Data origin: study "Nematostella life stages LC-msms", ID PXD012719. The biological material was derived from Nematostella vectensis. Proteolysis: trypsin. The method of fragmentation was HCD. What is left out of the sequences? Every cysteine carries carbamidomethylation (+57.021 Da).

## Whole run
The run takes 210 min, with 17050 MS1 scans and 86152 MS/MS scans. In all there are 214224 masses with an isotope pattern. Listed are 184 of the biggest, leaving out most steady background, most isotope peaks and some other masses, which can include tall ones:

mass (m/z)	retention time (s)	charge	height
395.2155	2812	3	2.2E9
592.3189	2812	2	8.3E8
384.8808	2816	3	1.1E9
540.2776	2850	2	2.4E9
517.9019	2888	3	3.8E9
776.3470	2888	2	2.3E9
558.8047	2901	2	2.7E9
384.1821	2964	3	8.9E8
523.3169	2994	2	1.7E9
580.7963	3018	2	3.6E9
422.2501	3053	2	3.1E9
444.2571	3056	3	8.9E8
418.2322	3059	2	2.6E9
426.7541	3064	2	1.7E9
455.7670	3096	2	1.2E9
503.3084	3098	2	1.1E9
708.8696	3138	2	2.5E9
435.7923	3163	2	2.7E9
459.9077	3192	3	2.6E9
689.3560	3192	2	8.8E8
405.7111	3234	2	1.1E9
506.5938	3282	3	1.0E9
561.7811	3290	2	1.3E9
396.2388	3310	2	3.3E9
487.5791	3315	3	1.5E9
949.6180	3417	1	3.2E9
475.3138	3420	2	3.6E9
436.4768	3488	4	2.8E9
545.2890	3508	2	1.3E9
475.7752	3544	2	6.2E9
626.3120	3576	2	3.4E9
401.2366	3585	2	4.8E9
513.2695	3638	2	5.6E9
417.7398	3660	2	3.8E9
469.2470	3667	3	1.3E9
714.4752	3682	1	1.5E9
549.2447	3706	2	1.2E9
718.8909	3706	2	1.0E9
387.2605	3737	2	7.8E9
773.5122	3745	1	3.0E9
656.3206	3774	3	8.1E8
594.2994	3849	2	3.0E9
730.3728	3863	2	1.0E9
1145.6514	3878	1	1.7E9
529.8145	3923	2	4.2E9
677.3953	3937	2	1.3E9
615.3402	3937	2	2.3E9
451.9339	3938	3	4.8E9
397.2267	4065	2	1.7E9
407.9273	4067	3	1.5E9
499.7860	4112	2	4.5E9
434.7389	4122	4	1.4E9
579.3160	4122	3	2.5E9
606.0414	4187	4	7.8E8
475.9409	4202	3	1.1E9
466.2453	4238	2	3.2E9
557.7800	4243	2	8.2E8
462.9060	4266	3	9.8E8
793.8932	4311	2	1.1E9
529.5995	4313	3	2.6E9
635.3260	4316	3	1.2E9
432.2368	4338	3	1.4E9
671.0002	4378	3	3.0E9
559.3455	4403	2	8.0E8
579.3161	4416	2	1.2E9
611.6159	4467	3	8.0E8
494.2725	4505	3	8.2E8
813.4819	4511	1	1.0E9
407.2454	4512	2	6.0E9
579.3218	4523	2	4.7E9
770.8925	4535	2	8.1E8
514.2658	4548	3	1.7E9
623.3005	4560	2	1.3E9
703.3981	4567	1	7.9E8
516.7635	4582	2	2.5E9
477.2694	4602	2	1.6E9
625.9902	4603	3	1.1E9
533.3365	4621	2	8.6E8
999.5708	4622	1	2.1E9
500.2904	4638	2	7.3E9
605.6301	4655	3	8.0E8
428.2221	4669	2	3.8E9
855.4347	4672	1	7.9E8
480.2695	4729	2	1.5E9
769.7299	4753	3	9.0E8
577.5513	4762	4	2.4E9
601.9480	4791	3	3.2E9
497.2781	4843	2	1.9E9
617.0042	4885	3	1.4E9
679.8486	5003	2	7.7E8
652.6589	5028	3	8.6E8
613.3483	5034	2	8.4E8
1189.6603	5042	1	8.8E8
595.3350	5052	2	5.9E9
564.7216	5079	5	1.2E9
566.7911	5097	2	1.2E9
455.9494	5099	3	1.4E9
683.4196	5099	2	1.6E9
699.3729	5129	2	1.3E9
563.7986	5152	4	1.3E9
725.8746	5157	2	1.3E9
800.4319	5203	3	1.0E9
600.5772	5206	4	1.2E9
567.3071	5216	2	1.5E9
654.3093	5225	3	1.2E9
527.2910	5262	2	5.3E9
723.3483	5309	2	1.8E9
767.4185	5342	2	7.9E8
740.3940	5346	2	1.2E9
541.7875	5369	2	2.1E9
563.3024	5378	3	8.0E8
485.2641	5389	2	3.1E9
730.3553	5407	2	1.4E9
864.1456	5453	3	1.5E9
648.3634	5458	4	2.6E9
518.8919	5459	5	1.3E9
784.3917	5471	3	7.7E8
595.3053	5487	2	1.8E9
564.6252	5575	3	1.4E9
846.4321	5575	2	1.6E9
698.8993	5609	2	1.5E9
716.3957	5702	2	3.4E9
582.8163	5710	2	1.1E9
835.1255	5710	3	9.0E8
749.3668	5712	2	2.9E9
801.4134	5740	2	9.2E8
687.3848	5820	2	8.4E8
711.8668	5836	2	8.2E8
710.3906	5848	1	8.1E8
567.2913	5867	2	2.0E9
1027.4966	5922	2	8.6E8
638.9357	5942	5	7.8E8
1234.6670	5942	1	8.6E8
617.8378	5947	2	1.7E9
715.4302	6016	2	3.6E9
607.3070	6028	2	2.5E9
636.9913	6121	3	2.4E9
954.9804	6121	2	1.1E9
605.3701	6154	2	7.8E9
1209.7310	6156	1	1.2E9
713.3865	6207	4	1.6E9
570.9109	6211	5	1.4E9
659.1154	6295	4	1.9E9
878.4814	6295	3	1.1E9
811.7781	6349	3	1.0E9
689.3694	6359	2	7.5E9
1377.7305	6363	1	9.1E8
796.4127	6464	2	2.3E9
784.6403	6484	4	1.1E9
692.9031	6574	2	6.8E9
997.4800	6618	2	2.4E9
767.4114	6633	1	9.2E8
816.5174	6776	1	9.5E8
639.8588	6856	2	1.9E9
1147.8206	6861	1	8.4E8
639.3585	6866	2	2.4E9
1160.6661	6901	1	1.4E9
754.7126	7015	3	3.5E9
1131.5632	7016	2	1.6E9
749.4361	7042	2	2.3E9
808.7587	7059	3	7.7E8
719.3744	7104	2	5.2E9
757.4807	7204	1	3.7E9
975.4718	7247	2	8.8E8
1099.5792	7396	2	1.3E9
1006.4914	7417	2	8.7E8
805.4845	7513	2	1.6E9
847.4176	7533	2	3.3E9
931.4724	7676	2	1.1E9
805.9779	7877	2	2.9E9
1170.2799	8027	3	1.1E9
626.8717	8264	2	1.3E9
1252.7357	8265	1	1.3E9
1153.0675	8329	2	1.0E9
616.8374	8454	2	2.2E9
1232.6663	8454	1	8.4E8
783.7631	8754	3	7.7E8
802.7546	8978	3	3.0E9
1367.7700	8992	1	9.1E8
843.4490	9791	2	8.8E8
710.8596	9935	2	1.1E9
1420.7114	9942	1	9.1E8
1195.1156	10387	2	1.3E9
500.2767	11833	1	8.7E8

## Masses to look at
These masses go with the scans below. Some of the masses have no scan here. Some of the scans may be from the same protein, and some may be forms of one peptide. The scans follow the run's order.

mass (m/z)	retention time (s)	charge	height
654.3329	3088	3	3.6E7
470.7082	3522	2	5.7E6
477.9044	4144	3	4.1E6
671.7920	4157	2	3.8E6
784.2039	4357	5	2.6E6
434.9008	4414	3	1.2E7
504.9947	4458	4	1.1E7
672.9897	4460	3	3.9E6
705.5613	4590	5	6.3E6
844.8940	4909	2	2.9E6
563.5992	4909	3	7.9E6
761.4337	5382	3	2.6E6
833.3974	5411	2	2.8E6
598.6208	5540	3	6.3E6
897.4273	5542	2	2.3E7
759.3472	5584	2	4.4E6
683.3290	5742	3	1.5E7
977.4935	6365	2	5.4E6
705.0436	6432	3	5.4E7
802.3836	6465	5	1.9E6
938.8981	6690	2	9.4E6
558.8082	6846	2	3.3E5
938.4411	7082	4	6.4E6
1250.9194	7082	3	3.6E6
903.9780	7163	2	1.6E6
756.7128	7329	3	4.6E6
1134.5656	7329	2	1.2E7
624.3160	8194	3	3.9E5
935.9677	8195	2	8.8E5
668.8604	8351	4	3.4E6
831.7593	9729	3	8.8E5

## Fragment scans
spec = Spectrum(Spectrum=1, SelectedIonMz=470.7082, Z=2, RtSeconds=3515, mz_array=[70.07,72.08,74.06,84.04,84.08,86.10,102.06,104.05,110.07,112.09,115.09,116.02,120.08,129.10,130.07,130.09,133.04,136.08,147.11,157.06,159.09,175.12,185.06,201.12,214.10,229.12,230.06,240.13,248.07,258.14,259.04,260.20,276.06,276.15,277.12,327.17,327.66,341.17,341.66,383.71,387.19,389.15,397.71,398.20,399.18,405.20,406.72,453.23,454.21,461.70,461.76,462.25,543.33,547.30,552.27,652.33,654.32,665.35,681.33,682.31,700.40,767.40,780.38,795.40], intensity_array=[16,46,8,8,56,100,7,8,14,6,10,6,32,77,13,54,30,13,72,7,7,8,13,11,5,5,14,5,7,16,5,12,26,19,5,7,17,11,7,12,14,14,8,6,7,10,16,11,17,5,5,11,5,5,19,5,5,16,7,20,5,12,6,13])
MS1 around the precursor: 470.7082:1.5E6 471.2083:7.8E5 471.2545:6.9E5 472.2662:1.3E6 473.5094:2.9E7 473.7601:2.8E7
Explained peaks: 147.11 [y1], 276.15 [y2], 405.20 [y3], 552.27 [y4], 665.35 [y5], 780.38 [y6], 276.06 [b2], 389.15 [b3], 129.10 [y1-18], 130.09 [y1-17], 258.14 [y2-18], 387.19 [y3-18], 133.04 [a1], 248.07 [a2], 461.70 [prec-18^2], 201.12 [internal DL-28], 229.12 [internal DL], 277.12 [internal FE], 84.04 [imm E-18], 84.08 [imm K-17], 86.10 [imm L/I], 102.06 [imm E], 120.08 [imm F]
Hits:
  CDLFEEK (99%)

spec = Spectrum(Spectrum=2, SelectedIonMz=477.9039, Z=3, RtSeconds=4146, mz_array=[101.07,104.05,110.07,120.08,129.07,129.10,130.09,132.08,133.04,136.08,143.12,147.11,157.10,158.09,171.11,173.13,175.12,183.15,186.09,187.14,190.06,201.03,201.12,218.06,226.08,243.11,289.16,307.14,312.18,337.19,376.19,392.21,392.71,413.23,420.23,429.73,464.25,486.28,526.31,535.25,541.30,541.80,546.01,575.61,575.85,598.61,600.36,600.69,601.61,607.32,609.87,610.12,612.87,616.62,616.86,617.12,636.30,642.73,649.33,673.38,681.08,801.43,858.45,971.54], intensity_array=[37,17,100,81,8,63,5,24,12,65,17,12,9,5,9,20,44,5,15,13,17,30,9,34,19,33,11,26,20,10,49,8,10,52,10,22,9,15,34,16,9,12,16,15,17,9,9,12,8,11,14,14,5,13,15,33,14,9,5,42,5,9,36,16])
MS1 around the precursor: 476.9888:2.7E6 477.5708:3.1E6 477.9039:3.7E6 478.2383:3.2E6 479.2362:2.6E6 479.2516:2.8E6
Explained peaks: 147.11 [y1], 307.14 [y2], 420.23 [y3], 535.25 [y4], 636.30 [y5], 464.25 [b4], 649.33 [b6], 129.10 [y1-18], 130.09 [y1-17], 120.08 [imm F], 133.04 [imm C(cam)]
Hits:
  KTSFANFTDICK (90%)
Likely also present: GCNQLGQFLTHR (3+, m/z 477.57): 175.12 [y1], 218.06 [b2], 312.18 [y2], 413.23 [y3], 526.31 [y4], 673.38 [y5], 801.43 [y6], 858.45 [y7], 971.54 [y8]

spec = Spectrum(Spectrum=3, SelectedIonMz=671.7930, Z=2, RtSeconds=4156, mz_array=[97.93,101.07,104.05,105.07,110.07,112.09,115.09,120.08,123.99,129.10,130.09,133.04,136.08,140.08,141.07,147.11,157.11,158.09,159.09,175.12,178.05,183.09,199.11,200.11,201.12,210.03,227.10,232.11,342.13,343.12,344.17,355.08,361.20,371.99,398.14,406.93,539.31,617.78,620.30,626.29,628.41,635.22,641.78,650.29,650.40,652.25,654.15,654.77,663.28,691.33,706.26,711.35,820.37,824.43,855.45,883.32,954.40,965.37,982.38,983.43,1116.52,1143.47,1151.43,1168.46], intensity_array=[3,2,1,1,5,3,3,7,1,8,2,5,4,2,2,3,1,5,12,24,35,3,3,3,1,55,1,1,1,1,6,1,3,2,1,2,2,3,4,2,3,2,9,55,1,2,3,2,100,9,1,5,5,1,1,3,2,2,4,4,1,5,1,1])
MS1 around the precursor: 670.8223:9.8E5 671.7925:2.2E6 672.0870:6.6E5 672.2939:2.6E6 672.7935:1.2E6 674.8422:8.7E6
Explained peaks: 175.12 [y1], 361.20 [y2], 620.30 [y4], 691.33 [y5], 820.37 [y6], 983.43 [y7], 1143.47 [y8], 200.11 [b1], 652.25 [b4], 883.32 [b6], 982.38 [b7], 1168.46 [b8], 157.11 [y1-18], 158.09 [y1-17], 344.17 [y2-17], 342.13 [b2-18], 343.12 [b2-17], 635.22 [b4-17], 706.26 [b5-17], 965.37 [b7-17], 1151.43 [b8-17], 954.40 [a7], 663.28 [prec-17^2], 112.09 [imm R-17], 133.04 [imm C(cam)], 136.08 [imm Y], 159.09 [imm W]
Hits:
  (carb)-RCYEACVWR (85%)

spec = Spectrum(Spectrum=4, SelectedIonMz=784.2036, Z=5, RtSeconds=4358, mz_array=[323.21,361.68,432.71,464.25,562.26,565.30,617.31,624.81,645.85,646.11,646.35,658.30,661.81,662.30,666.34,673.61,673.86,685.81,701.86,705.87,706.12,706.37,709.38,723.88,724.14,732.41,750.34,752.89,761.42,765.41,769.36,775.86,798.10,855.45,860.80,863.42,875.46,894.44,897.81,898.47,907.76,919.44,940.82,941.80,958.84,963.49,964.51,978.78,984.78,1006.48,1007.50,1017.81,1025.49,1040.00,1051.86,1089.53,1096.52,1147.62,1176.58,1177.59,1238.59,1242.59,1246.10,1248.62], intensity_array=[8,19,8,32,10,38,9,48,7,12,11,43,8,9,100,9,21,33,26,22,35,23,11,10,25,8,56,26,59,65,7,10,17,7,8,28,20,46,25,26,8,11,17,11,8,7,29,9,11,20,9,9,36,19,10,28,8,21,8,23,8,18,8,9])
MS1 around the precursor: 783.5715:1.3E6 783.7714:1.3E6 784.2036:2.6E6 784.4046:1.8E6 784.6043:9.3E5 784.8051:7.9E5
Explained peaks: 464.25 [y4], 565.30 [y5], 666.34 [y6], 765.41 [y7], 894.44 [y8], 1025.49 [y9], 1096.52 [y10], 617.31 [b11^2], 709.38 [b13^2], 752.89 [b14^2], 798.10 [b22^3], 897.81 [b26^3], 940.82 [b27^3], 964.51 [b28^3], 1007.50 [y9-18]
Hits:
  TYKTDRPVNSAALSPIKDHVVVGGGQEAMEVTTTSTR isolated at M+1 (90%)

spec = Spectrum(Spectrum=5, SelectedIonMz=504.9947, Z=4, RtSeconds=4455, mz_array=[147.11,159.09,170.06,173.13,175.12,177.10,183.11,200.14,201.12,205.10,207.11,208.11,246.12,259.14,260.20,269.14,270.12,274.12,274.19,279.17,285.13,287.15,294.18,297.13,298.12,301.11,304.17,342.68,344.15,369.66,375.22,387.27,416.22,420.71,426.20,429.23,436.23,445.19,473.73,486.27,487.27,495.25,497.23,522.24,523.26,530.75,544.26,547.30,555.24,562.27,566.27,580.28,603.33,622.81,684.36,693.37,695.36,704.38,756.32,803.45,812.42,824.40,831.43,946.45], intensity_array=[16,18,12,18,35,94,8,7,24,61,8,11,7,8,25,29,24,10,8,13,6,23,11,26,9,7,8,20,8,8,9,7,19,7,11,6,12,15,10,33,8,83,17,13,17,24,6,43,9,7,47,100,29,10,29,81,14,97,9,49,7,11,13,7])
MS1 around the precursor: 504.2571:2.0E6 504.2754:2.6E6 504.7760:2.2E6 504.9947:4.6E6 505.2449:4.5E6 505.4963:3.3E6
Explained peaks: 175.12 [y1], 274.19 [y2], 387.27 [y3], 547.30 [y4], 684.36 [y5], 342.68 [y5^2], 831.43 [y6], 416.22 [y6^2], 946.45 [y7], 473.73 [y7^2], 530.75 [y8^2], 566.27 [y9^2], 622.81 [y10^2], 522.24 [y8-17^2], 426.20 [b4-17], 555.24 [b5-17], 756.32 [b7-17], 301.11 [internal ANN(deam)]
Hits:
  QAKDESNLANN(deam)FHCLVR (98%)

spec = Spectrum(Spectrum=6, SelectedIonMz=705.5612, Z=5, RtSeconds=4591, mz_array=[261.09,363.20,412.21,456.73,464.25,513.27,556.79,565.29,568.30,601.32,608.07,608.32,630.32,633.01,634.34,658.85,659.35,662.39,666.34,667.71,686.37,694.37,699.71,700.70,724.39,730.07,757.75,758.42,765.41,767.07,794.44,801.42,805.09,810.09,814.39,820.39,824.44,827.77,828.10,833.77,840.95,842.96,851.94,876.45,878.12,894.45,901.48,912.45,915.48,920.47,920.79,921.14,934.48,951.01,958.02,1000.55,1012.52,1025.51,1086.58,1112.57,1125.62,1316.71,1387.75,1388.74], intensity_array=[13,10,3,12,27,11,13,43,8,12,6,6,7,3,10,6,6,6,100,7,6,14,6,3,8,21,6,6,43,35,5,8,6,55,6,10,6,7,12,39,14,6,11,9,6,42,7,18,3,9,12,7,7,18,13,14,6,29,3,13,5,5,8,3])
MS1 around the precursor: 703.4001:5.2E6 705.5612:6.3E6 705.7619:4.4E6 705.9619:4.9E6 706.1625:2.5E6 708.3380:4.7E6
Explained peaks: 363.20 [y3], 464.25 [y4], 565.29 [y5], 666.34 [y6], 765.41 [y7], 894.45 [y8], 912.45 [b9], 456.73 [b9^2], 513.27 [b10^2], 1112.57 [b11], 556.79 [b11^2], 851.94 [b16^2], 568.30 [b16^3], 901.48 [b17^2], 601.32 [b17^3], 951.01 [b18^2], 634.34 [b18^3], 1000.55 [b19^2], 686.37 [b20^3], 724.39 [b22^3], 767.07 [b23^3], 810.09 [b24^3], 833.77 [b25^3], 920.47 [b27^3], 412.21 [b8-18^2], 261.09 [internal ME]
Hits:
  TDRPVNSAALSPIKDHVVVGGGQEAMEVTTTSTR (99%)

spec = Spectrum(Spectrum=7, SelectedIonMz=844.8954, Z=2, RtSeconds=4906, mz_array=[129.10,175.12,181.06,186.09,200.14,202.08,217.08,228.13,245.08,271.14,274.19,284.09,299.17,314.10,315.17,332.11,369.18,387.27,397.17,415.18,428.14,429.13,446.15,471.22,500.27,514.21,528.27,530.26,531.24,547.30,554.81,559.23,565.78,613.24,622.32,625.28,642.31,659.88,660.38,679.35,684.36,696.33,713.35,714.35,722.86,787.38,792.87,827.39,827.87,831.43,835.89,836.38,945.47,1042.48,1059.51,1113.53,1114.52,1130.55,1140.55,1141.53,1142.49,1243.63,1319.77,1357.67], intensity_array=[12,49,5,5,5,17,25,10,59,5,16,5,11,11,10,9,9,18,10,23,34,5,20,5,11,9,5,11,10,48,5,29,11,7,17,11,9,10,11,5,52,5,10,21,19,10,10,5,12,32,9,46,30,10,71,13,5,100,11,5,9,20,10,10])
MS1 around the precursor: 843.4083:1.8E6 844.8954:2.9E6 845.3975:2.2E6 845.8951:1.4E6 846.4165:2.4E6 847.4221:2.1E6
Compared with scan 5, this peptide measures about 328.17 Da lighter. Recurring here: scan 5's y1, y2, y3, y4, y5 and y6.
Explained peaks: 175.12 [y1], 274.19 [y2], 387.27 [y3], 547.30 [y4], 684.36 [y5], 831.43 [y6], 945.47 [y7], 1059.51 [y8], 530.26 [y8^2], 1130.55 [y9], 565.78 [y9^2], 1243.63 [y10], 622.32 [y10^2], 1357.67 [y11], 679.35 [y11^2], 722.86 [y12^2], 787.38 [y13^2], 245.08 [b2], 332.11 [b3], 446.15 [b4], 559.23 [b5], 1142.49 [b10], 1042.48 [y8-17], 1113.53 [y9-17], 714.35 [y12-17^2], 314.10 [b3-18], 428.14 [b4-18], 217.08 [a2], 531.24 [a5], 835.89 [prec-18^2], 836.38 [prec-17^2], 186.09 [internal AN], 200.14 [internal NL-28], 202.08 [internal SN], 228.13 [internal NL], 299.17 [internal NLA], 315.17 [internal SNL]
Hits:
  DESNLANNFHCLVR (99%)

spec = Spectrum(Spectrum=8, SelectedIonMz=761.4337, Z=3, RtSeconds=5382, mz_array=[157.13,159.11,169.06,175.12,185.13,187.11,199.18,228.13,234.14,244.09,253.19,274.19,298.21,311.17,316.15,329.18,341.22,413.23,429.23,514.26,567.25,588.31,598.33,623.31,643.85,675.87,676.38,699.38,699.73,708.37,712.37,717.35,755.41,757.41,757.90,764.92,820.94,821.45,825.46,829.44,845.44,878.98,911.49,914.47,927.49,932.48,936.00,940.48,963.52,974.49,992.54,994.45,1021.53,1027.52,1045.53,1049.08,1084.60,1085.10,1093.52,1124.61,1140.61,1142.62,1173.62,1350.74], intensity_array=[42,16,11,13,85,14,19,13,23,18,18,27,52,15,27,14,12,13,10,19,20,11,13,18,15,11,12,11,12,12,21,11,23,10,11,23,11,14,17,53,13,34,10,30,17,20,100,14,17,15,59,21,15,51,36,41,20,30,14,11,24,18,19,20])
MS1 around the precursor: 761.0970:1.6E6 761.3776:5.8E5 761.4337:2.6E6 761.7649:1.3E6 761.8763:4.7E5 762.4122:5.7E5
Explained peaks: 175.12 [y1], 274.19 [y2], 588.31 [y5], 717.35 [y6], 845.44 [y7], 974.49 [y8], 1045.53 [y9], 1173.62 [y10], 643.85 [y11^2], 708.37 [y12^2], 764.92 [y13^2], 829.44 [y14^2], 878.98 [y15^2], 936.00 [y16^2], 992.54 [y17^2], 1049.08 [y18^2], 699.73 [y18^3], 1084.60 [y19^2], 185.13 [b2], 298.21 [b3], 1027.52 [y9-18], 514.26 [y9-18^2], 699.38 [y12-18^2], 820.94 [y14-17^2], 927.49 [y16-17^2], 157.13 [a2], 228.13 [internal LN], 244.09 [internal EN], 311.17 [internal KAE-18], 329.18 [internal KAE], 341.22 [internal LLN], 1085.10 [y19^2 iso1]
Hits:
  IALLNVELELKAEKENAEVR isolated at M+1 (99%)

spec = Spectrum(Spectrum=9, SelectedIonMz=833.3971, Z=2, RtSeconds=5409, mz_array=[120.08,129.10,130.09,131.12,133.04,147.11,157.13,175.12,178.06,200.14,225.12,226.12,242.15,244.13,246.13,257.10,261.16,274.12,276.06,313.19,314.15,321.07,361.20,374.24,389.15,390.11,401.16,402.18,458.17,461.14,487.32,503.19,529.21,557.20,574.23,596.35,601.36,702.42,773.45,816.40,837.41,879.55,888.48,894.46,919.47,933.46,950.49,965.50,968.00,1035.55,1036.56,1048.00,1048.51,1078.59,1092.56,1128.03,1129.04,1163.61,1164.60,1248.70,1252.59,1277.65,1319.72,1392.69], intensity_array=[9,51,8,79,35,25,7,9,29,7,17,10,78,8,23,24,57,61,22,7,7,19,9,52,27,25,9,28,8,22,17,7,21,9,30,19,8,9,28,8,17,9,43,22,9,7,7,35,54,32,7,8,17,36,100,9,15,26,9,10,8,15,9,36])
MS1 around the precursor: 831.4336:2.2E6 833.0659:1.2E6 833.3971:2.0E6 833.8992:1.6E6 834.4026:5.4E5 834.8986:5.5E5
Explained peaks: 147.11 [y1], 261.16 [y2], 374.24 [y3], 487.32 [y4], 601.36 [y5], 702.42 [y6], 773.45 [y7], 888.48 [y8], 1035.55 [y9], 1092.56 [y10], 1163.61 [y11], 1277.65 [y12], 1392.69 [y13], 274.12 [b2], 389.15 [b3], 503.19 [b4], 574.23 [b5], 129.10 [y1-18], 130.09 [y1-17], 244.13 [y2-17], 557.20 [b5-17], 246.13 [a2], 276.06 [internal CD], 390.11 [internal CDN], 461.14 [internal CDNA], 120.08 [imm F], 133.04 [imm C(cam)]
Hits:
  LCDNAGFDATNILNK (99%)

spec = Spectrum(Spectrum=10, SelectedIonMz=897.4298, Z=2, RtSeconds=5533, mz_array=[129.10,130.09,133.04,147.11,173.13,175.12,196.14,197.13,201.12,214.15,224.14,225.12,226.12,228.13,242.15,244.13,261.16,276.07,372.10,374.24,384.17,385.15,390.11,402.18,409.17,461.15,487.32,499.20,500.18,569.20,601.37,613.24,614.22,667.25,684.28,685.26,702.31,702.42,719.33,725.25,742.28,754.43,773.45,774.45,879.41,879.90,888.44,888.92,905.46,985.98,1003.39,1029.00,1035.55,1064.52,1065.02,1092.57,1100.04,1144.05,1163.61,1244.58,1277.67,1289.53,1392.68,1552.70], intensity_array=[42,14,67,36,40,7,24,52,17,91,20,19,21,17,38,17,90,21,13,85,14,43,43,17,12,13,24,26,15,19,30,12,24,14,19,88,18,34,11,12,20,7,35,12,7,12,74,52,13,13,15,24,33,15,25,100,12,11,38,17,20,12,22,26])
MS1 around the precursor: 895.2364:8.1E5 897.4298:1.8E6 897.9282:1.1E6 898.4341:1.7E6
Compared with scan 9, the neutral mass is about 128.07 Da heavier. Shared peaks include scan 9's y4, y5, y6, y7, y9, y10, y11 and y13. Moved by the same mass: scan 9's b2 to 402.18 (b3 here).
Explained peaks: 147.11 [y1], 261.16 [y2], 374.24 [y3], 487.32 [y4], 601.37 [y5], 702.42 [y6], 773.45 [y7], 1035.55 [y9], 1092.57 [y10], 1163.61 [y11], 1392.68 [y13], 1552.70 [y14], 242.15 [b2], 402.18 [b3], 129.10 [y1-18], 130.09 [y1-17], 244.13 [y2-17], 224.14 [b2-18], 225.12 [b2-17], 384.17 [b3-18], 385.15 [b3-17], 499.20 [b4-18], 500.18 [b4-17], 613.24 [b5-18], 614.22 [b5-17], 684.28 [b6-18], 685.26 [b6-17], 742.28 [b7-17], 1003.39 [b9-18], 1289.53 [b12-18], 214.15 [a2], 888.92 [prec-17^2], 228.13 [internal NI], 276.07 [internal CD], 390.11 [internal CDN], 461.15 [internal CDNA], 133.04 [imm C(cam)]
Hits:
  QLCDNAGFDATNILNK (99%)

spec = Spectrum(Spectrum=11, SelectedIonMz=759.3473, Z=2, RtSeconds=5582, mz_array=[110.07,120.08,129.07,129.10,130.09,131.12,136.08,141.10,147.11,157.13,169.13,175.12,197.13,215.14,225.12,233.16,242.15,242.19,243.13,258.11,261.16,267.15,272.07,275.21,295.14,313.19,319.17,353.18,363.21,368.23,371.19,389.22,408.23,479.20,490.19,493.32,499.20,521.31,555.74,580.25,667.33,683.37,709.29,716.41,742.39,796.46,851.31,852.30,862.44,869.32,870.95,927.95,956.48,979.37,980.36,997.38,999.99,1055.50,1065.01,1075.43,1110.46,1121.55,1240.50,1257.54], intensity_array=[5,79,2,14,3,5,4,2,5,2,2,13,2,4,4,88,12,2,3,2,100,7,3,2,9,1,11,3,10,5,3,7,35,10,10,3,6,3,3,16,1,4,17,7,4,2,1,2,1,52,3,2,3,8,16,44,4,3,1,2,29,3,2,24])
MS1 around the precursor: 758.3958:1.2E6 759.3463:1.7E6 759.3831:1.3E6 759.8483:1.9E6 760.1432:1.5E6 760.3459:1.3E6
Explained peaks: 175.12 [y1], 319.17 [y3], 479.20 [y4], 580.25 [y5], 709.29 [y6], 869.32 [y7], 997.38 [y8], 499.20 [y8^2], 1110.46 [y9], 555.74 [y9^2], 1257.54 [y10], 261.16 [b2], 408.23 [b3], 521.31 [b4], 851.31 [y7-18], 852.30 [y7-17], 979.37 [y8-18], 980.36 [y8-17], 490.19 [y8-18^2], 1240.50 [y10-17], 233.16 [a2], 493.32 [a4], 242.15 [internal LQ], 267.15 [internal FF-28], 295.14 [internal FF], 389.22 [internal FLQ], 120.08 [imm F]
Hits:
  LFFLQCETCGSR (99%)

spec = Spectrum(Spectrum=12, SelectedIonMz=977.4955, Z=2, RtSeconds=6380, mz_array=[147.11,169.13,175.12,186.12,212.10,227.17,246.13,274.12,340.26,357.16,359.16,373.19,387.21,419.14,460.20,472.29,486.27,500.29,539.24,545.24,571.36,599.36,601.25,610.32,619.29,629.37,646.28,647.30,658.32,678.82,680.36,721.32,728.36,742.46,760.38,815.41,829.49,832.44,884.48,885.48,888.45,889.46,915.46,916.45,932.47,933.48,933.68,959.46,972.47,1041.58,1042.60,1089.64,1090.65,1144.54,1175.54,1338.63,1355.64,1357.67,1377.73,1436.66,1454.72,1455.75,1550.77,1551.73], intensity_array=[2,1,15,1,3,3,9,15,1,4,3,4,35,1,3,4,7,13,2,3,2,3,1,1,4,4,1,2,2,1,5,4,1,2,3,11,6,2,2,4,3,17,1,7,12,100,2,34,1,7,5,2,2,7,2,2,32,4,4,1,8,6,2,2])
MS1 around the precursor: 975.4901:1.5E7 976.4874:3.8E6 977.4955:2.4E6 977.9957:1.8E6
Explained peaks: 147.11 [y1], 647.30 [y6], 760.38 [y7], 1144.54 [y11], 1355.64 [y13], 1454.72 [y14], 274.12 [b2], 387.21 [b3], 500.29 [b4], 599.36 [b5], 186.12 [y2-18], 1338.63 [y13-17], 832.44 [y16-17^2], 246.13 [a2], 472.29 [a4], 571.36 [a5], 340.26 [internal LLI]
Hits:
  CLLIVPNPESALNEEAGK (90%)

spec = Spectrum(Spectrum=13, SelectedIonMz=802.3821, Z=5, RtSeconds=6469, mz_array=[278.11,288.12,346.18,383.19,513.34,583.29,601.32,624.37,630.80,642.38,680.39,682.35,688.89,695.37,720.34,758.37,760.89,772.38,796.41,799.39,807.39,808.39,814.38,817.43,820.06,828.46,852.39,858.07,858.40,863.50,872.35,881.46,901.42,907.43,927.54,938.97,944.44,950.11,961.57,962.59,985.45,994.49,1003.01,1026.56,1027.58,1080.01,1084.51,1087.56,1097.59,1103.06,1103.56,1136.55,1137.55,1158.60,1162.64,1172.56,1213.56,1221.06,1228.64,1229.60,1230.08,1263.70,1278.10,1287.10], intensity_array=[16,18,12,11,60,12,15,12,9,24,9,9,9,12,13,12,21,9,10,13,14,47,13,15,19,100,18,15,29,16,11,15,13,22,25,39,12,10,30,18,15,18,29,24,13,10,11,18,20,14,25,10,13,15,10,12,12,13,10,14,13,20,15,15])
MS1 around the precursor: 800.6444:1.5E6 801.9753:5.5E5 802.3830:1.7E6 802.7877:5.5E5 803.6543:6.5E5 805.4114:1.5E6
Explained peaks: 513.34 [y5], 642.38 [y6], 828.46 [y7], 927.54 [y8], 1087.56 [y9], 1158.60 [y10], 630.80 [b10^2], 1080.01 [b18^2], 720.34 [b18^3], 1136.55 [b19^2], 1229.60 [b21^2], 820.06 [b21^3], 1287.10 [b22^2], 858.40 [b22^3], 907.43 [b23^3], 624.37 [y6-18], 1230.08 [y21-17^2], 383.19 [b7-18^2], 814.38 [b14-17^2], 1221.06 [b21-17^2], 1278.10 [b22-18^2]
Hits:
  QKHFQGGQWYGVDINREDIADN(deam)FEACVWEPAVVK isolated at M+1 (75%)
  QKHFQGGQWYGVDINREDIADNFEACVWEPAVVK isolated at M+2 (10%)
A deamidated peptide is hard to tell from a heavier isotope of the unmodified one.

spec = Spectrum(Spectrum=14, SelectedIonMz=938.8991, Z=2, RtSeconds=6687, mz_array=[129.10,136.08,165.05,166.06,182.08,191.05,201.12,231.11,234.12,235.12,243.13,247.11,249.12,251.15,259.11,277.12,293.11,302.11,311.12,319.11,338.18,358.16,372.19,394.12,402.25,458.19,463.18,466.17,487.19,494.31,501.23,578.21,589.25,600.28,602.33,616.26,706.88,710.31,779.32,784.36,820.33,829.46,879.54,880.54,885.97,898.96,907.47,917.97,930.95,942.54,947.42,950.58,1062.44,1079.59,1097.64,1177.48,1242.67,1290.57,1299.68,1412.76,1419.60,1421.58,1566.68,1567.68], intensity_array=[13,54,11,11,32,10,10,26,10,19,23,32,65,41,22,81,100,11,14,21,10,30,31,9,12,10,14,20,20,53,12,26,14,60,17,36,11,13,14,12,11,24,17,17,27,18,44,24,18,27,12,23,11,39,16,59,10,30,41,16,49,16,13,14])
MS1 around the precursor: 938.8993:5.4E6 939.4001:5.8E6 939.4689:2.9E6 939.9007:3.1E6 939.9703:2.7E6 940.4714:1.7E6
Explained peaks: 182.08 [y1], 311.12 [y2], 458.19 [y3], 251.15 [b2], 338.18 [b3], 600.28 [b5], 784.36 [b7], 947.42 [b8], 1062.44 [b9], 1177.48 [b10], 589.25 [b10^2], 1290.57 [b11], 1419.60 [b12], 710.31 [b12^2], 1566.68 [b13], 293.11 [y2-18], 358.16 [internal DIE], 394.12 [internal YDD], 463.18 [internal DPSY], 487.19 [internal HSFD], 578.21 [internal PSYDD], 136.08 [imm Y], 1567.68 [b13 iso1]
Hits:
  IHSFDPSYDDIEFEY (99%)

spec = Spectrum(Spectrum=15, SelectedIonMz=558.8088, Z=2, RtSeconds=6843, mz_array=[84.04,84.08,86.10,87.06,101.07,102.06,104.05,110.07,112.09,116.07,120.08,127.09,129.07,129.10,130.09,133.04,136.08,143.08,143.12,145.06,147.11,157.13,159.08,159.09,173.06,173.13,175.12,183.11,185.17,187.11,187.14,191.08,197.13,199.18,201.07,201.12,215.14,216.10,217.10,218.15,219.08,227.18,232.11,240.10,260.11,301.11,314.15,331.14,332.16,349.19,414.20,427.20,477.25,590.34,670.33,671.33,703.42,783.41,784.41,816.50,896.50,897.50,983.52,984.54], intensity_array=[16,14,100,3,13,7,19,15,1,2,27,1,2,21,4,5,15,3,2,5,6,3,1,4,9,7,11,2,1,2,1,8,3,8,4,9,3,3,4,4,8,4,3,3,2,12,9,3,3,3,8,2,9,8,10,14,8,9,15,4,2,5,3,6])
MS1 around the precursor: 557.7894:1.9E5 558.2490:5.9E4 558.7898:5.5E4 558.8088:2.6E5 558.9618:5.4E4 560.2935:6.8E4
Explained peaks: 147.11 [y1], 218.15 [y2], 349.19 [y3], 477.25 [y5], 590.34 [y6], 703.42 [y7], 816.50 [y8], 173.06 [b1], 301.11 [b2], 414.20 [b3], 129.10 [y1-18], 130.09 [y1-17], 201.12 [y2-17], 332.16 [y3-17], 145.06 [a1], 129.07 [internal GA], 199.18 [internal LL-28], 227.18 [internal LL], 260.11 [internal GAM], 331.14 [internal GAMA], 84.04 [imm E-18], 84.08 [imm K-17], 86.10 [imm L/I], 101.07 [imm Q], 102.06 [imm E], 104.05 [imm M]
Hits:
  (carb)-EQLLIGAMAK (90%)

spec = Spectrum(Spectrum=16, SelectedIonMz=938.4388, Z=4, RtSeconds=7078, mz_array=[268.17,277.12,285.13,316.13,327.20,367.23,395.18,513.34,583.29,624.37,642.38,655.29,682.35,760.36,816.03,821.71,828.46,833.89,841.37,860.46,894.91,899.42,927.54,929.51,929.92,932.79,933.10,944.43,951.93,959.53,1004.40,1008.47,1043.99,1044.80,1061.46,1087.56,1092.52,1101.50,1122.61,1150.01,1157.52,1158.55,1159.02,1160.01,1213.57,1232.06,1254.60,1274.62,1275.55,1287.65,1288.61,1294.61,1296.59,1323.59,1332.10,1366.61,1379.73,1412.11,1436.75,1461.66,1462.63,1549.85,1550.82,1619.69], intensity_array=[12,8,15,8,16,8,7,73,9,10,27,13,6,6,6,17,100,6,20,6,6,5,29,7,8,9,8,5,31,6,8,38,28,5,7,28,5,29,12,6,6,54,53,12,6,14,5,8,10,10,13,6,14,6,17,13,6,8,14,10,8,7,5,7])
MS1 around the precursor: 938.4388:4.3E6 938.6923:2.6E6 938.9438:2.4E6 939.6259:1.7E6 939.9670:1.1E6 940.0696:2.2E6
Explained peaks: 513.34 [y5], 642.38 [y6], 828.46 [y7], 927.54 [y8], 1087.56 [y9], 1287.65 [y11], 285.13 [b2], 655.29 [b6], 841.37 [b7], 1061.46 [b9], 1275.55 [b11], 951.93 [b16^2], 1008.47 [b17^2], 1043.99 [b18^2], 1101.50 [b19^2], 1232.06 [b21^2], 821.71 [b21^3], 1296.59 [b22^2], 1332.10 [b23^2], 1412.11 [b24^2], 1461.66 [b25^2], 624.37 [y6-18], 395.18 [b3-18], 1150.01 [b20-17^2], 1323.59 [b23-17^2], 268.17 [internal PAV], 277.12 [internal FE], 316.13 [internal WE], 367.23 [internal PAVV]
Hits:
  HFQGGQWYGVDINREDIADNFEACVWEPAVVK isolated at M+1 (99%)

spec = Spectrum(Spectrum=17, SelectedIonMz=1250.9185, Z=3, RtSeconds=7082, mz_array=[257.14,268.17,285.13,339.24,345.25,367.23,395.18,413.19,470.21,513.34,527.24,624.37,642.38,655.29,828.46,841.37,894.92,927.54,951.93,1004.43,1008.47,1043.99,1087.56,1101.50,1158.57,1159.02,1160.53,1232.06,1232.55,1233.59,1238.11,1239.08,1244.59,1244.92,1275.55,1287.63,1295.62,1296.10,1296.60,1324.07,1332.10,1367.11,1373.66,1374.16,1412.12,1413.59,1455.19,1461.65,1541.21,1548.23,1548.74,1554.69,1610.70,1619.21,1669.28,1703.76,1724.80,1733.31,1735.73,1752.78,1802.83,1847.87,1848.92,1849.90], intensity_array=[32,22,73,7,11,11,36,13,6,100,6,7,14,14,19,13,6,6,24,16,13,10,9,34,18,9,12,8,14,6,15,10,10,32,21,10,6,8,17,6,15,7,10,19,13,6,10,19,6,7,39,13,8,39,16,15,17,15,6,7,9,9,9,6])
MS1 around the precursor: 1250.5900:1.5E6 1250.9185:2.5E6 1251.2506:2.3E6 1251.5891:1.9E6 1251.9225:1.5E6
Explained peaks: 345.25 [y3], 513.34 [y5], 642.38 [y6], 828.46 [y7], 927.54 [y8], 1087.56 [y9], 1287.63 [y11], 1548.74 [y13], 1847.87 [y16], 1238.11 [y21^2], 1295.62 [y22^2], 1373.66 [y24^2], 1455.19 [y25^2], 1548.23 [y26^2], 1669.28 [y29^2], 1733.31 [y30^2], 285.13 [b2], 413.19 [b3], 470.21 [b4], 527.24 [b5], 655.29 [b6], 841.37 [b7], 1004.43 [b8], 1160.53 [b10], 1275.55 [b11], 951.93 [b16^2], 1008.47 [b17^2], 1043.99 [b18^2], 1101.50 [b19^2], 1232.06 [b21^2], 1332.10 [b23^2], 1412.12 [b24^2], 1461.65 [b25^2], 1554.69 [b26^2], 1619.21 [b27^2], 1752.78 [b30^2], 624.37 [y6-18], 1724.80 [y30-17^2], 395.18 [b3-18], 1610.70 [b27-17^2], 257.14 [a2], 1244.59 [prec-18^3], 1244.92 [prec-17^3], 268.17 [internal PAV], 367.23 [internal PAVV], 1232.55 [b21^2 iso1], 1374.16 [y24^2 iso1]
Hits:
  HFQGGQWYGVDINREDIADNFEACVWEPAVVK isolated at M+1 (99%)

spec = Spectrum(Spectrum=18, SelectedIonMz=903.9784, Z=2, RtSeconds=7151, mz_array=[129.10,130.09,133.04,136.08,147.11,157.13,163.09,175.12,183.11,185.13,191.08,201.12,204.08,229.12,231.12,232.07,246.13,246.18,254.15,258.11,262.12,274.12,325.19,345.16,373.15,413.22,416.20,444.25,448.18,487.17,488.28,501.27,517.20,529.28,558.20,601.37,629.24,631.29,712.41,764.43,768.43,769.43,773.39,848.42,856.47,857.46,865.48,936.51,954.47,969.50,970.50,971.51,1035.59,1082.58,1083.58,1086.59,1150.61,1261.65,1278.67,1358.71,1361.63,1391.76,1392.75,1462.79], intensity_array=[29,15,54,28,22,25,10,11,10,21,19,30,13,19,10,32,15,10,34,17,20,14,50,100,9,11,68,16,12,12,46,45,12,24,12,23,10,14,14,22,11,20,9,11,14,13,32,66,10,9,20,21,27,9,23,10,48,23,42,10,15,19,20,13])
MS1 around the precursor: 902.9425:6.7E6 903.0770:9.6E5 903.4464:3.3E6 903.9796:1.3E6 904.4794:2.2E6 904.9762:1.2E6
Explained peaks: 147.11 [y1], 246.18 [y2], 488.28 [y4], 601.37 [y5], 764.43 [y6], 865.48 [y7], 936.51 [y8], 1035.59 [y9], 1150.61 [y10], 1278.67 [y11], 1391.76 [y12], 1462.79 [y13], 185.13 [b2], 345.16 [b3], 416.20 [b4], 529.28 [b5], 129.10 [y1-18], 130.09 [y1-17], 1261.65 [y11-17], 157.13 [a2], 204.08 [internal CA-28], 232.07 [internal CA], 246.13 [internal LC-28], 274.12 [internal LC], 133.04 [imm C(cam)], 136.08 [imm Y], 1392.75 [y12 iso1]
Hits:
  ALCALQDVATYINQVK (99%)

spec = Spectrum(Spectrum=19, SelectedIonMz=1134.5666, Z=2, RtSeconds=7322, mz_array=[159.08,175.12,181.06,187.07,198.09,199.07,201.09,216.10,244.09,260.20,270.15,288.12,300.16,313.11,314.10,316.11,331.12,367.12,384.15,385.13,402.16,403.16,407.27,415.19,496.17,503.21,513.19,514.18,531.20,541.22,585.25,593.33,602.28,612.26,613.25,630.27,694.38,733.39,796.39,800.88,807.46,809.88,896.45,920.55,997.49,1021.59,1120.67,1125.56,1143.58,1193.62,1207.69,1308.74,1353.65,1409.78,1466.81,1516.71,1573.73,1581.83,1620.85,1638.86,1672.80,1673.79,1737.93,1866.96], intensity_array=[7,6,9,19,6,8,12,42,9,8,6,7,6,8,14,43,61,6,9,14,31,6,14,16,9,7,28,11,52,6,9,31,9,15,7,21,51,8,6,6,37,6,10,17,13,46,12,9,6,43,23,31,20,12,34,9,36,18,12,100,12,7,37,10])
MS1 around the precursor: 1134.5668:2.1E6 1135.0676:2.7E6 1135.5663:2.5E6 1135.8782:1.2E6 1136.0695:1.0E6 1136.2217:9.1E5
Explained peaks: 260.20 [y2], 407.27 [y3], 593.33 [y5], 694.38 [y6], 807.46 [y7], 920.55 [y8], 1021.59 [y9], 1120.67 [y10], 1207.69 [y11], 1308.74 [y12], 1409.78 [y13], 1466.81 [y14], 1581.83 [y15], 1638.86 [y16], 1737.93 [y17], 1866.96 [y18], 216.10 [b2], 331.12 [b3], 402.16 [b4], 531.20 [b5], 630.27 [b6], 1620.85 [y16-18], 198.09 [b2-18], 199.07 [b2-17], 313.11 [b3-18], 314.10 [b3-17], 384.15 [b4-18], 385.13 [b4-17], 513.19 [b5-18], 612.26 [b6-18], 613.25 [b6-17], 503.21 [a5], 602.28 [a6], 1125.56 [prec-18^2], 159.08 [internal GT], 187.07 [internal DA], 201.09 [internal AE], 244.09 [internal QD], 288.12 [internal TGE], 300.16 [internal AEV], 316.11 [internal DAE], 415.19 [internal DAEV]
Hits:
  SQDAEVGDGTTSVTLLTGEFLK (99%)

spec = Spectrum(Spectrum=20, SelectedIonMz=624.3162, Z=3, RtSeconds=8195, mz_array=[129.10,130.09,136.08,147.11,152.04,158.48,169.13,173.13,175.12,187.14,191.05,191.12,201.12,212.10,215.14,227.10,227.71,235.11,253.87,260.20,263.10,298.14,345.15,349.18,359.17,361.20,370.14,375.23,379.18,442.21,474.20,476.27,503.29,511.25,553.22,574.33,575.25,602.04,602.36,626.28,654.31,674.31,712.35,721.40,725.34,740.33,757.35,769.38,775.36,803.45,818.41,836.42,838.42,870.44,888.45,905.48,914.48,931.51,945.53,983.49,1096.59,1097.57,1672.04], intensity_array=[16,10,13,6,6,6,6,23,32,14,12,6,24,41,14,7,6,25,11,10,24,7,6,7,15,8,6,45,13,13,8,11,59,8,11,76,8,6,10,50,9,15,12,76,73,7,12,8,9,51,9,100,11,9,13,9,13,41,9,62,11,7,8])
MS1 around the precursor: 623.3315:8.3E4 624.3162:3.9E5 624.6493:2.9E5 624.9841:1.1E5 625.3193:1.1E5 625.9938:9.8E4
Explained peaks: 175.12 [y1], 375.23 [y3], 503.29 [y4], 574.33 [y5], 721.40 [y6], 361.20 [y6^2], 836.42 [y7], 983.49 [y8], 1096.59 [y9], 201.12 [b2], 674.31 [b6], 775.36 [b7], 888.45 [b8], 818.41 [y7-18], 769.38 [y13-18^2], 298.14 [b3-18], 757.35 [b7-18], 870.44 [b8-18], 173.13 [a2], 187.14 [internal TL-28], 212.10 [internal PN], 215.14 [internal TL], 235.11 [internal FD-28], 263.10 [internal FD], 359.17 [internal PNF], 474.20 [internal DPNF]
Hits:
  VTDPNFTLFDFAQSLR (99%)

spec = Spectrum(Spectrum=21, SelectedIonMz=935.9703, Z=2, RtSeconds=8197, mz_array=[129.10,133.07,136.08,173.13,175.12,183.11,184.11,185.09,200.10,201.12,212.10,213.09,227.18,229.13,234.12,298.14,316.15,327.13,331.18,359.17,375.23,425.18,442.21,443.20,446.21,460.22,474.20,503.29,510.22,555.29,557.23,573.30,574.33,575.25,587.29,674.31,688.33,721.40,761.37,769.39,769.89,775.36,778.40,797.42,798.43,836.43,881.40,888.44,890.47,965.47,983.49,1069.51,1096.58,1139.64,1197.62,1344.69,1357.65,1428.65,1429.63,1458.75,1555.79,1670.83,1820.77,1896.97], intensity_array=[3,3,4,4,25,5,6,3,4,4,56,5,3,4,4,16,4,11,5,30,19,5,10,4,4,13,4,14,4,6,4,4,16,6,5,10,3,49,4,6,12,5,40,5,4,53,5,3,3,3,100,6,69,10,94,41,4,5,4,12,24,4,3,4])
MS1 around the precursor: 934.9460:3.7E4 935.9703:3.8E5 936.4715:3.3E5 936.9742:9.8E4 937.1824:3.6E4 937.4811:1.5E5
The same neutral mass as scan 20, in a different charge state and at about the same time. The peaks in common include that scan's y1, y3, y4, y5, y6, y7, y8 and y9.
Explained peaks: 175.12 [y1], 375.23 [y3], 503.29 [y4], 574.33 [y5], 721.40 [y6], 836.43 [y7], 983.49 [y8], 1096.58 [y9], 1197.62 [y10], 1344.69 [y11], 1458.75 [y12], 1555.79 [y13], 778.40 [y13^2], 1670.83 [y14], 201.12 [b2], 316.15 [b3], 674.31 [b6], 775.36 [b7], 888.44 [b8], 769.39 [y13-18^2], 769.89 [y13-17^2], 183.11 [b2-18], 298.14 [b3-18], 510.22 [b5-17], 173.13 [a2], 184.11 [internal PN-28], 185.09 [internal DP-28], 200.10 [internal AQ], 212.10 [internal PN], 213.09 [internal DP], 327.13 [internal DPN], 359.17 [internal PNF], 460.22 [internal PNFT], 474.20 [internal DPNF], 573.30 [internal PNFTL]
Hits:
  VTDPNFTLFDFAQSLR (99%)

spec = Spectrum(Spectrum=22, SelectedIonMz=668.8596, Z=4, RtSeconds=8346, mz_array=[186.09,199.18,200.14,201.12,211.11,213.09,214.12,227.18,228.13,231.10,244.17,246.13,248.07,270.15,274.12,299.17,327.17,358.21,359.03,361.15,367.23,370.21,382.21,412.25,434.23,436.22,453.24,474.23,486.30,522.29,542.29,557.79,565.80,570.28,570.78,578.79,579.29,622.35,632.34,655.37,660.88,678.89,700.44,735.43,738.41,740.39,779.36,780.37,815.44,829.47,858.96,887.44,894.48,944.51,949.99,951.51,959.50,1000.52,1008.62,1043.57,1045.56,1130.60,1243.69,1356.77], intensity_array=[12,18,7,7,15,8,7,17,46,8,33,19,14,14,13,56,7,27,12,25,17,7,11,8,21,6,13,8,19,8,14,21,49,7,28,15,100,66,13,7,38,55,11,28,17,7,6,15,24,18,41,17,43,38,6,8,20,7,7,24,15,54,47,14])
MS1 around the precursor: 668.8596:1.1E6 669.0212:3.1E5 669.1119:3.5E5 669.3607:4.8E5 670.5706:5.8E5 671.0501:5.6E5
Explained peaks: 244.17 [y2], 358.21 [y3], 486.30 [y4], 700.44 [y6], 829.47 [y7], 944.51 [y8], 1043.57 [y9], 522.29 [y9^2], 1130.60 [y10], 565.80 [y10^2], 1243.69 [y11], 622.35 [y11^2], 1356.77 [y12], 678.89 [y12^2], 735.43 [y13^2], 815.44 [y14^2], 858.96 [y15^2], 894.48 [y16^2], 228.13 [b2], 299.17 [b3], 412.25 [b4], 655.37 [b7], 949.99 [y17-18^2], 1000.52 [y18-18^2], 211.11 [b2-17], 738.41 [b8-18], 200.14 [a2], 186.09 [internal NA], 199.18 [internal LI-28], 201.12 [internal LS], 213.09 [internal TE-18], 227.18 [internal LI], 231.10 [internal TE], 246.13 [internal CL-28], 248.07 [internal SC], 274.12 [internal CL], 361.15 [internal SCL], 474.23 [internal SCLI]
Hits:
  INAITAATEASCLILSVDETIKNPK (99%)

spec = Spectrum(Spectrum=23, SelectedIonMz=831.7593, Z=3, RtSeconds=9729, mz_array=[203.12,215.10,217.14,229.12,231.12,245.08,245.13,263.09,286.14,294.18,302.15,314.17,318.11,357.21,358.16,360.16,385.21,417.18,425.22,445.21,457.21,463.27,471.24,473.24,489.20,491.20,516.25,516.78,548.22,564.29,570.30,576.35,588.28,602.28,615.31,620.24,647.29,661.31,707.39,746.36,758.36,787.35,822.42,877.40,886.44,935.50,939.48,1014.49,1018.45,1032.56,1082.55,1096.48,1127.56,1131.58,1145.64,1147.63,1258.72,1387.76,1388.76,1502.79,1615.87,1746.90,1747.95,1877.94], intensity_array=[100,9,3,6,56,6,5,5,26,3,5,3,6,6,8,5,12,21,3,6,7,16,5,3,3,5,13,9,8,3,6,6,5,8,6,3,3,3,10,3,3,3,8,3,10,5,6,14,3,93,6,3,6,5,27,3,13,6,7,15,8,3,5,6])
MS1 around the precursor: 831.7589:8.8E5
Explained peaks: 463.27 [y4], 576.35 [y5], 707.39 [y6], 822.42 [y7], 935.50 [y8], 1032.56 [y9], 516.78 [y9^2], 1145.64 [y10], 1258.72 [y11], 1387.76 [y12], 1502.79 [y13], 1615.87 [y14], 1877.94 [y16], 939.48 [y16^2], 1131.58 [y20^2], 231.12 [b2], 445.21 [b4], 516.25 [b5], 615.31 [b6], 746.36 [b7], 877.40 [b8], 203.12 [a2], 215.10 [internal VD], 229.12 [internal LD], 245.08 [internal DE], 263.09 [internal MM], 286.14 [internal VDA], 302.15 [internal AVM], 314.17 [internal VVD], 358.16 [internal LDE], 360.16 [internal MLD], 385.21 [internal VVDA], 417.18 [internal DAVM], 457.21 [internal PLDM], 471.24 [internal LDEL], 473.24 [internal LDMI], 489.20 [internal MLDE], 491.20 [internal MMLD], 570.30 [internal PLDMI]
Hits:
  MVVDAVMMLDELLPLDMIGMKK isolated at M+1 (99%)

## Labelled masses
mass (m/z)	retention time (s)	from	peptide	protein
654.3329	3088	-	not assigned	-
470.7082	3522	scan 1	CDLFEEK	T-complex protein 1 subunit eta (A7RIF0)
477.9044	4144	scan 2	KTSFANFTDICK	Eukaryotic translation initiation factor 2 subunit 2 (A7S3Z5)
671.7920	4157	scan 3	(carb)-RCYEACVWR	Uncharacterized protein (A7T626)
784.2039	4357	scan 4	TYKTDRPVNSAALSPIKDHVVVGGGQEAMEVTTTSTR isolated at M+1	v1g239264
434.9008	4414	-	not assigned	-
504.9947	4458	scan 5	QAKDESNLANN(deam)FHCLVR	Uncharacterized protein (A7SXL2)
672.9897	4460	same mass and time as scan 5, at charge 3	QAKDESNLANN(deam)FHCLVR	Uncharacterized protein (A7SXL2)
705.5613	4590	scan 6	TDRPVNSAALSPIKDHVVVGGGQEAMEVTTTSTR	v1g239264
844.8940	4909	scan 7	DESNLANNFHCLVR	Uncharacterized protein (A7SXL2)
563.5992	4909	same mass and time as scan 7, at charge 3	DESNLANNFHCLVR	Uncharacterized protein (A7SXL2)
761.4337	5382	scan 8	IALLNVELELKAEKENAEVR isolated at M+1	T-complex protein 1 subunit eta (A7RIF0)
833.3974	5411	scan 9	LCDNAGFDATNILNK	T-complex protein 1 subunit eta (A7RIF0)
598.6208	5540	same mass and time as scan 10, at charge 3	QLCDNAGFDATNILNK	T-complex protein 1 subunit eta (A7RIF0)
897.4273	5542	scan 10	QLCDNAGFDATNILNK	T-complex protein 1 subunit eta (A7RIF0)
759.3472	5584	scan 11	LFFLQCETCGSR	Eukaryotic translation initiation factor 2 subunit 2 (A7S3Z5)
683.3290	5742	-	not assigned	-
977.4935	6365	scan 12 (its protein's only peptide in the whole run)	CLLIVPNPESALNEEAGK	v1g237158 (rests on one peptide)
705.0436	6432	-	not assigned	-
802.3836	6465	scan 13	QKHFQGGQWYGVDINREDIADN(deam)FEACVWEPAVVK isolated at M+1 (uncertain)	T-complex protein 1 subunit eta (A7RIF0)
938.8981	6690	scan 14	IHSFDPSYDDIEFEY	v1g239264
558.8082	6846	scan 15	(carb)-EQLLIGAMAK	T-complex protein 1 subunit eta (A7RIF0)
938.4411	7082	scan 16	HFQGGQWYGVDINREDIADNFEACVWEPAVVK isolated at M+1	T-complex protein 1 subunit eta (A7RIF0)
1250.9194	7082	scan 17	HFQGGQWYGVDINREDIADNFEACVWEPAVVK isolated at M+1	T-complex protein 1 subunit eta (A7RIF0)
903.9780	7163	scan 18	ALCALQDVATYINQVK	Uncharacterized protein (A7T185)
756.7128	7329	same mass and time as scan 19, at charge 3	SQDAEVGDGTTSVTLLTGEFLK	T-complex protein 1 subunit eta (A7RIF0)
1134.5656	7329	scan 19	SQDAEVGDGTTSVTLLTGEFLK	T-complex protein 1 subunit eta (A7RIF0)
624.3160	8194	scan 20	VTDPNFTLFDFAQSLR	Uncharacterized protein (A7T185)
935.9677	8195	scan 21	VTDPNFTLFDFAQSLR	Uncharacterized protein (A7T185)
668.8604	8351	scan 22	INAITAATEASCLILSVDETIKNPK	T-complex protein 1 subunit eta (A7RIF0)
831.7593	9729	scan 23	MVVDAVMMLDELLPLDMIGMKK isolated at M+1	T-complex protein 1 subunit eta (A7RIF0)

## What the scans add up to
- Scans 1, 8, 9, 10, 13, 15, 16, 17, 19, 22 and 23: 10 peptides of T-complex protein 1 subunit eta (NEMVEDRAFT_v1g238513, A7RIF0). These scans cover residues 84-105, 177-198, 236-255, 344-350, 430-439, 447-462 and 465-523 of its 545 residues.
- Scans 2 and 11: 2 peptides of Eukaryotic translation initiation factor 2 subunit 2 (NEMVEDRAFT_v1g229337, A7S3Z5). These scans cover residues 104-115 and 185-196 of its 221 residues.
- Scans 4, 6 and 14: 3 peptides of Eukaryotic translation initiation factor 3 subunit I (v1g239264, A7RM20). These scans cover residues 221-257 and 307-321 of its 321 residues.
- Scans 5 and 7: 2 peptides of Uncharacterized protein (NEMVEDRAFT_v1g233699, A7SXL2). These scans cover residues 194-210 of its 228 residues.
- Scans 18, 20 and 21: 2 peptides of Uncharacterized protein (NEMVEDRAFT_v1g248472, A7T185). These scans cover residues 41-56 and 445-460 of its 983 residues.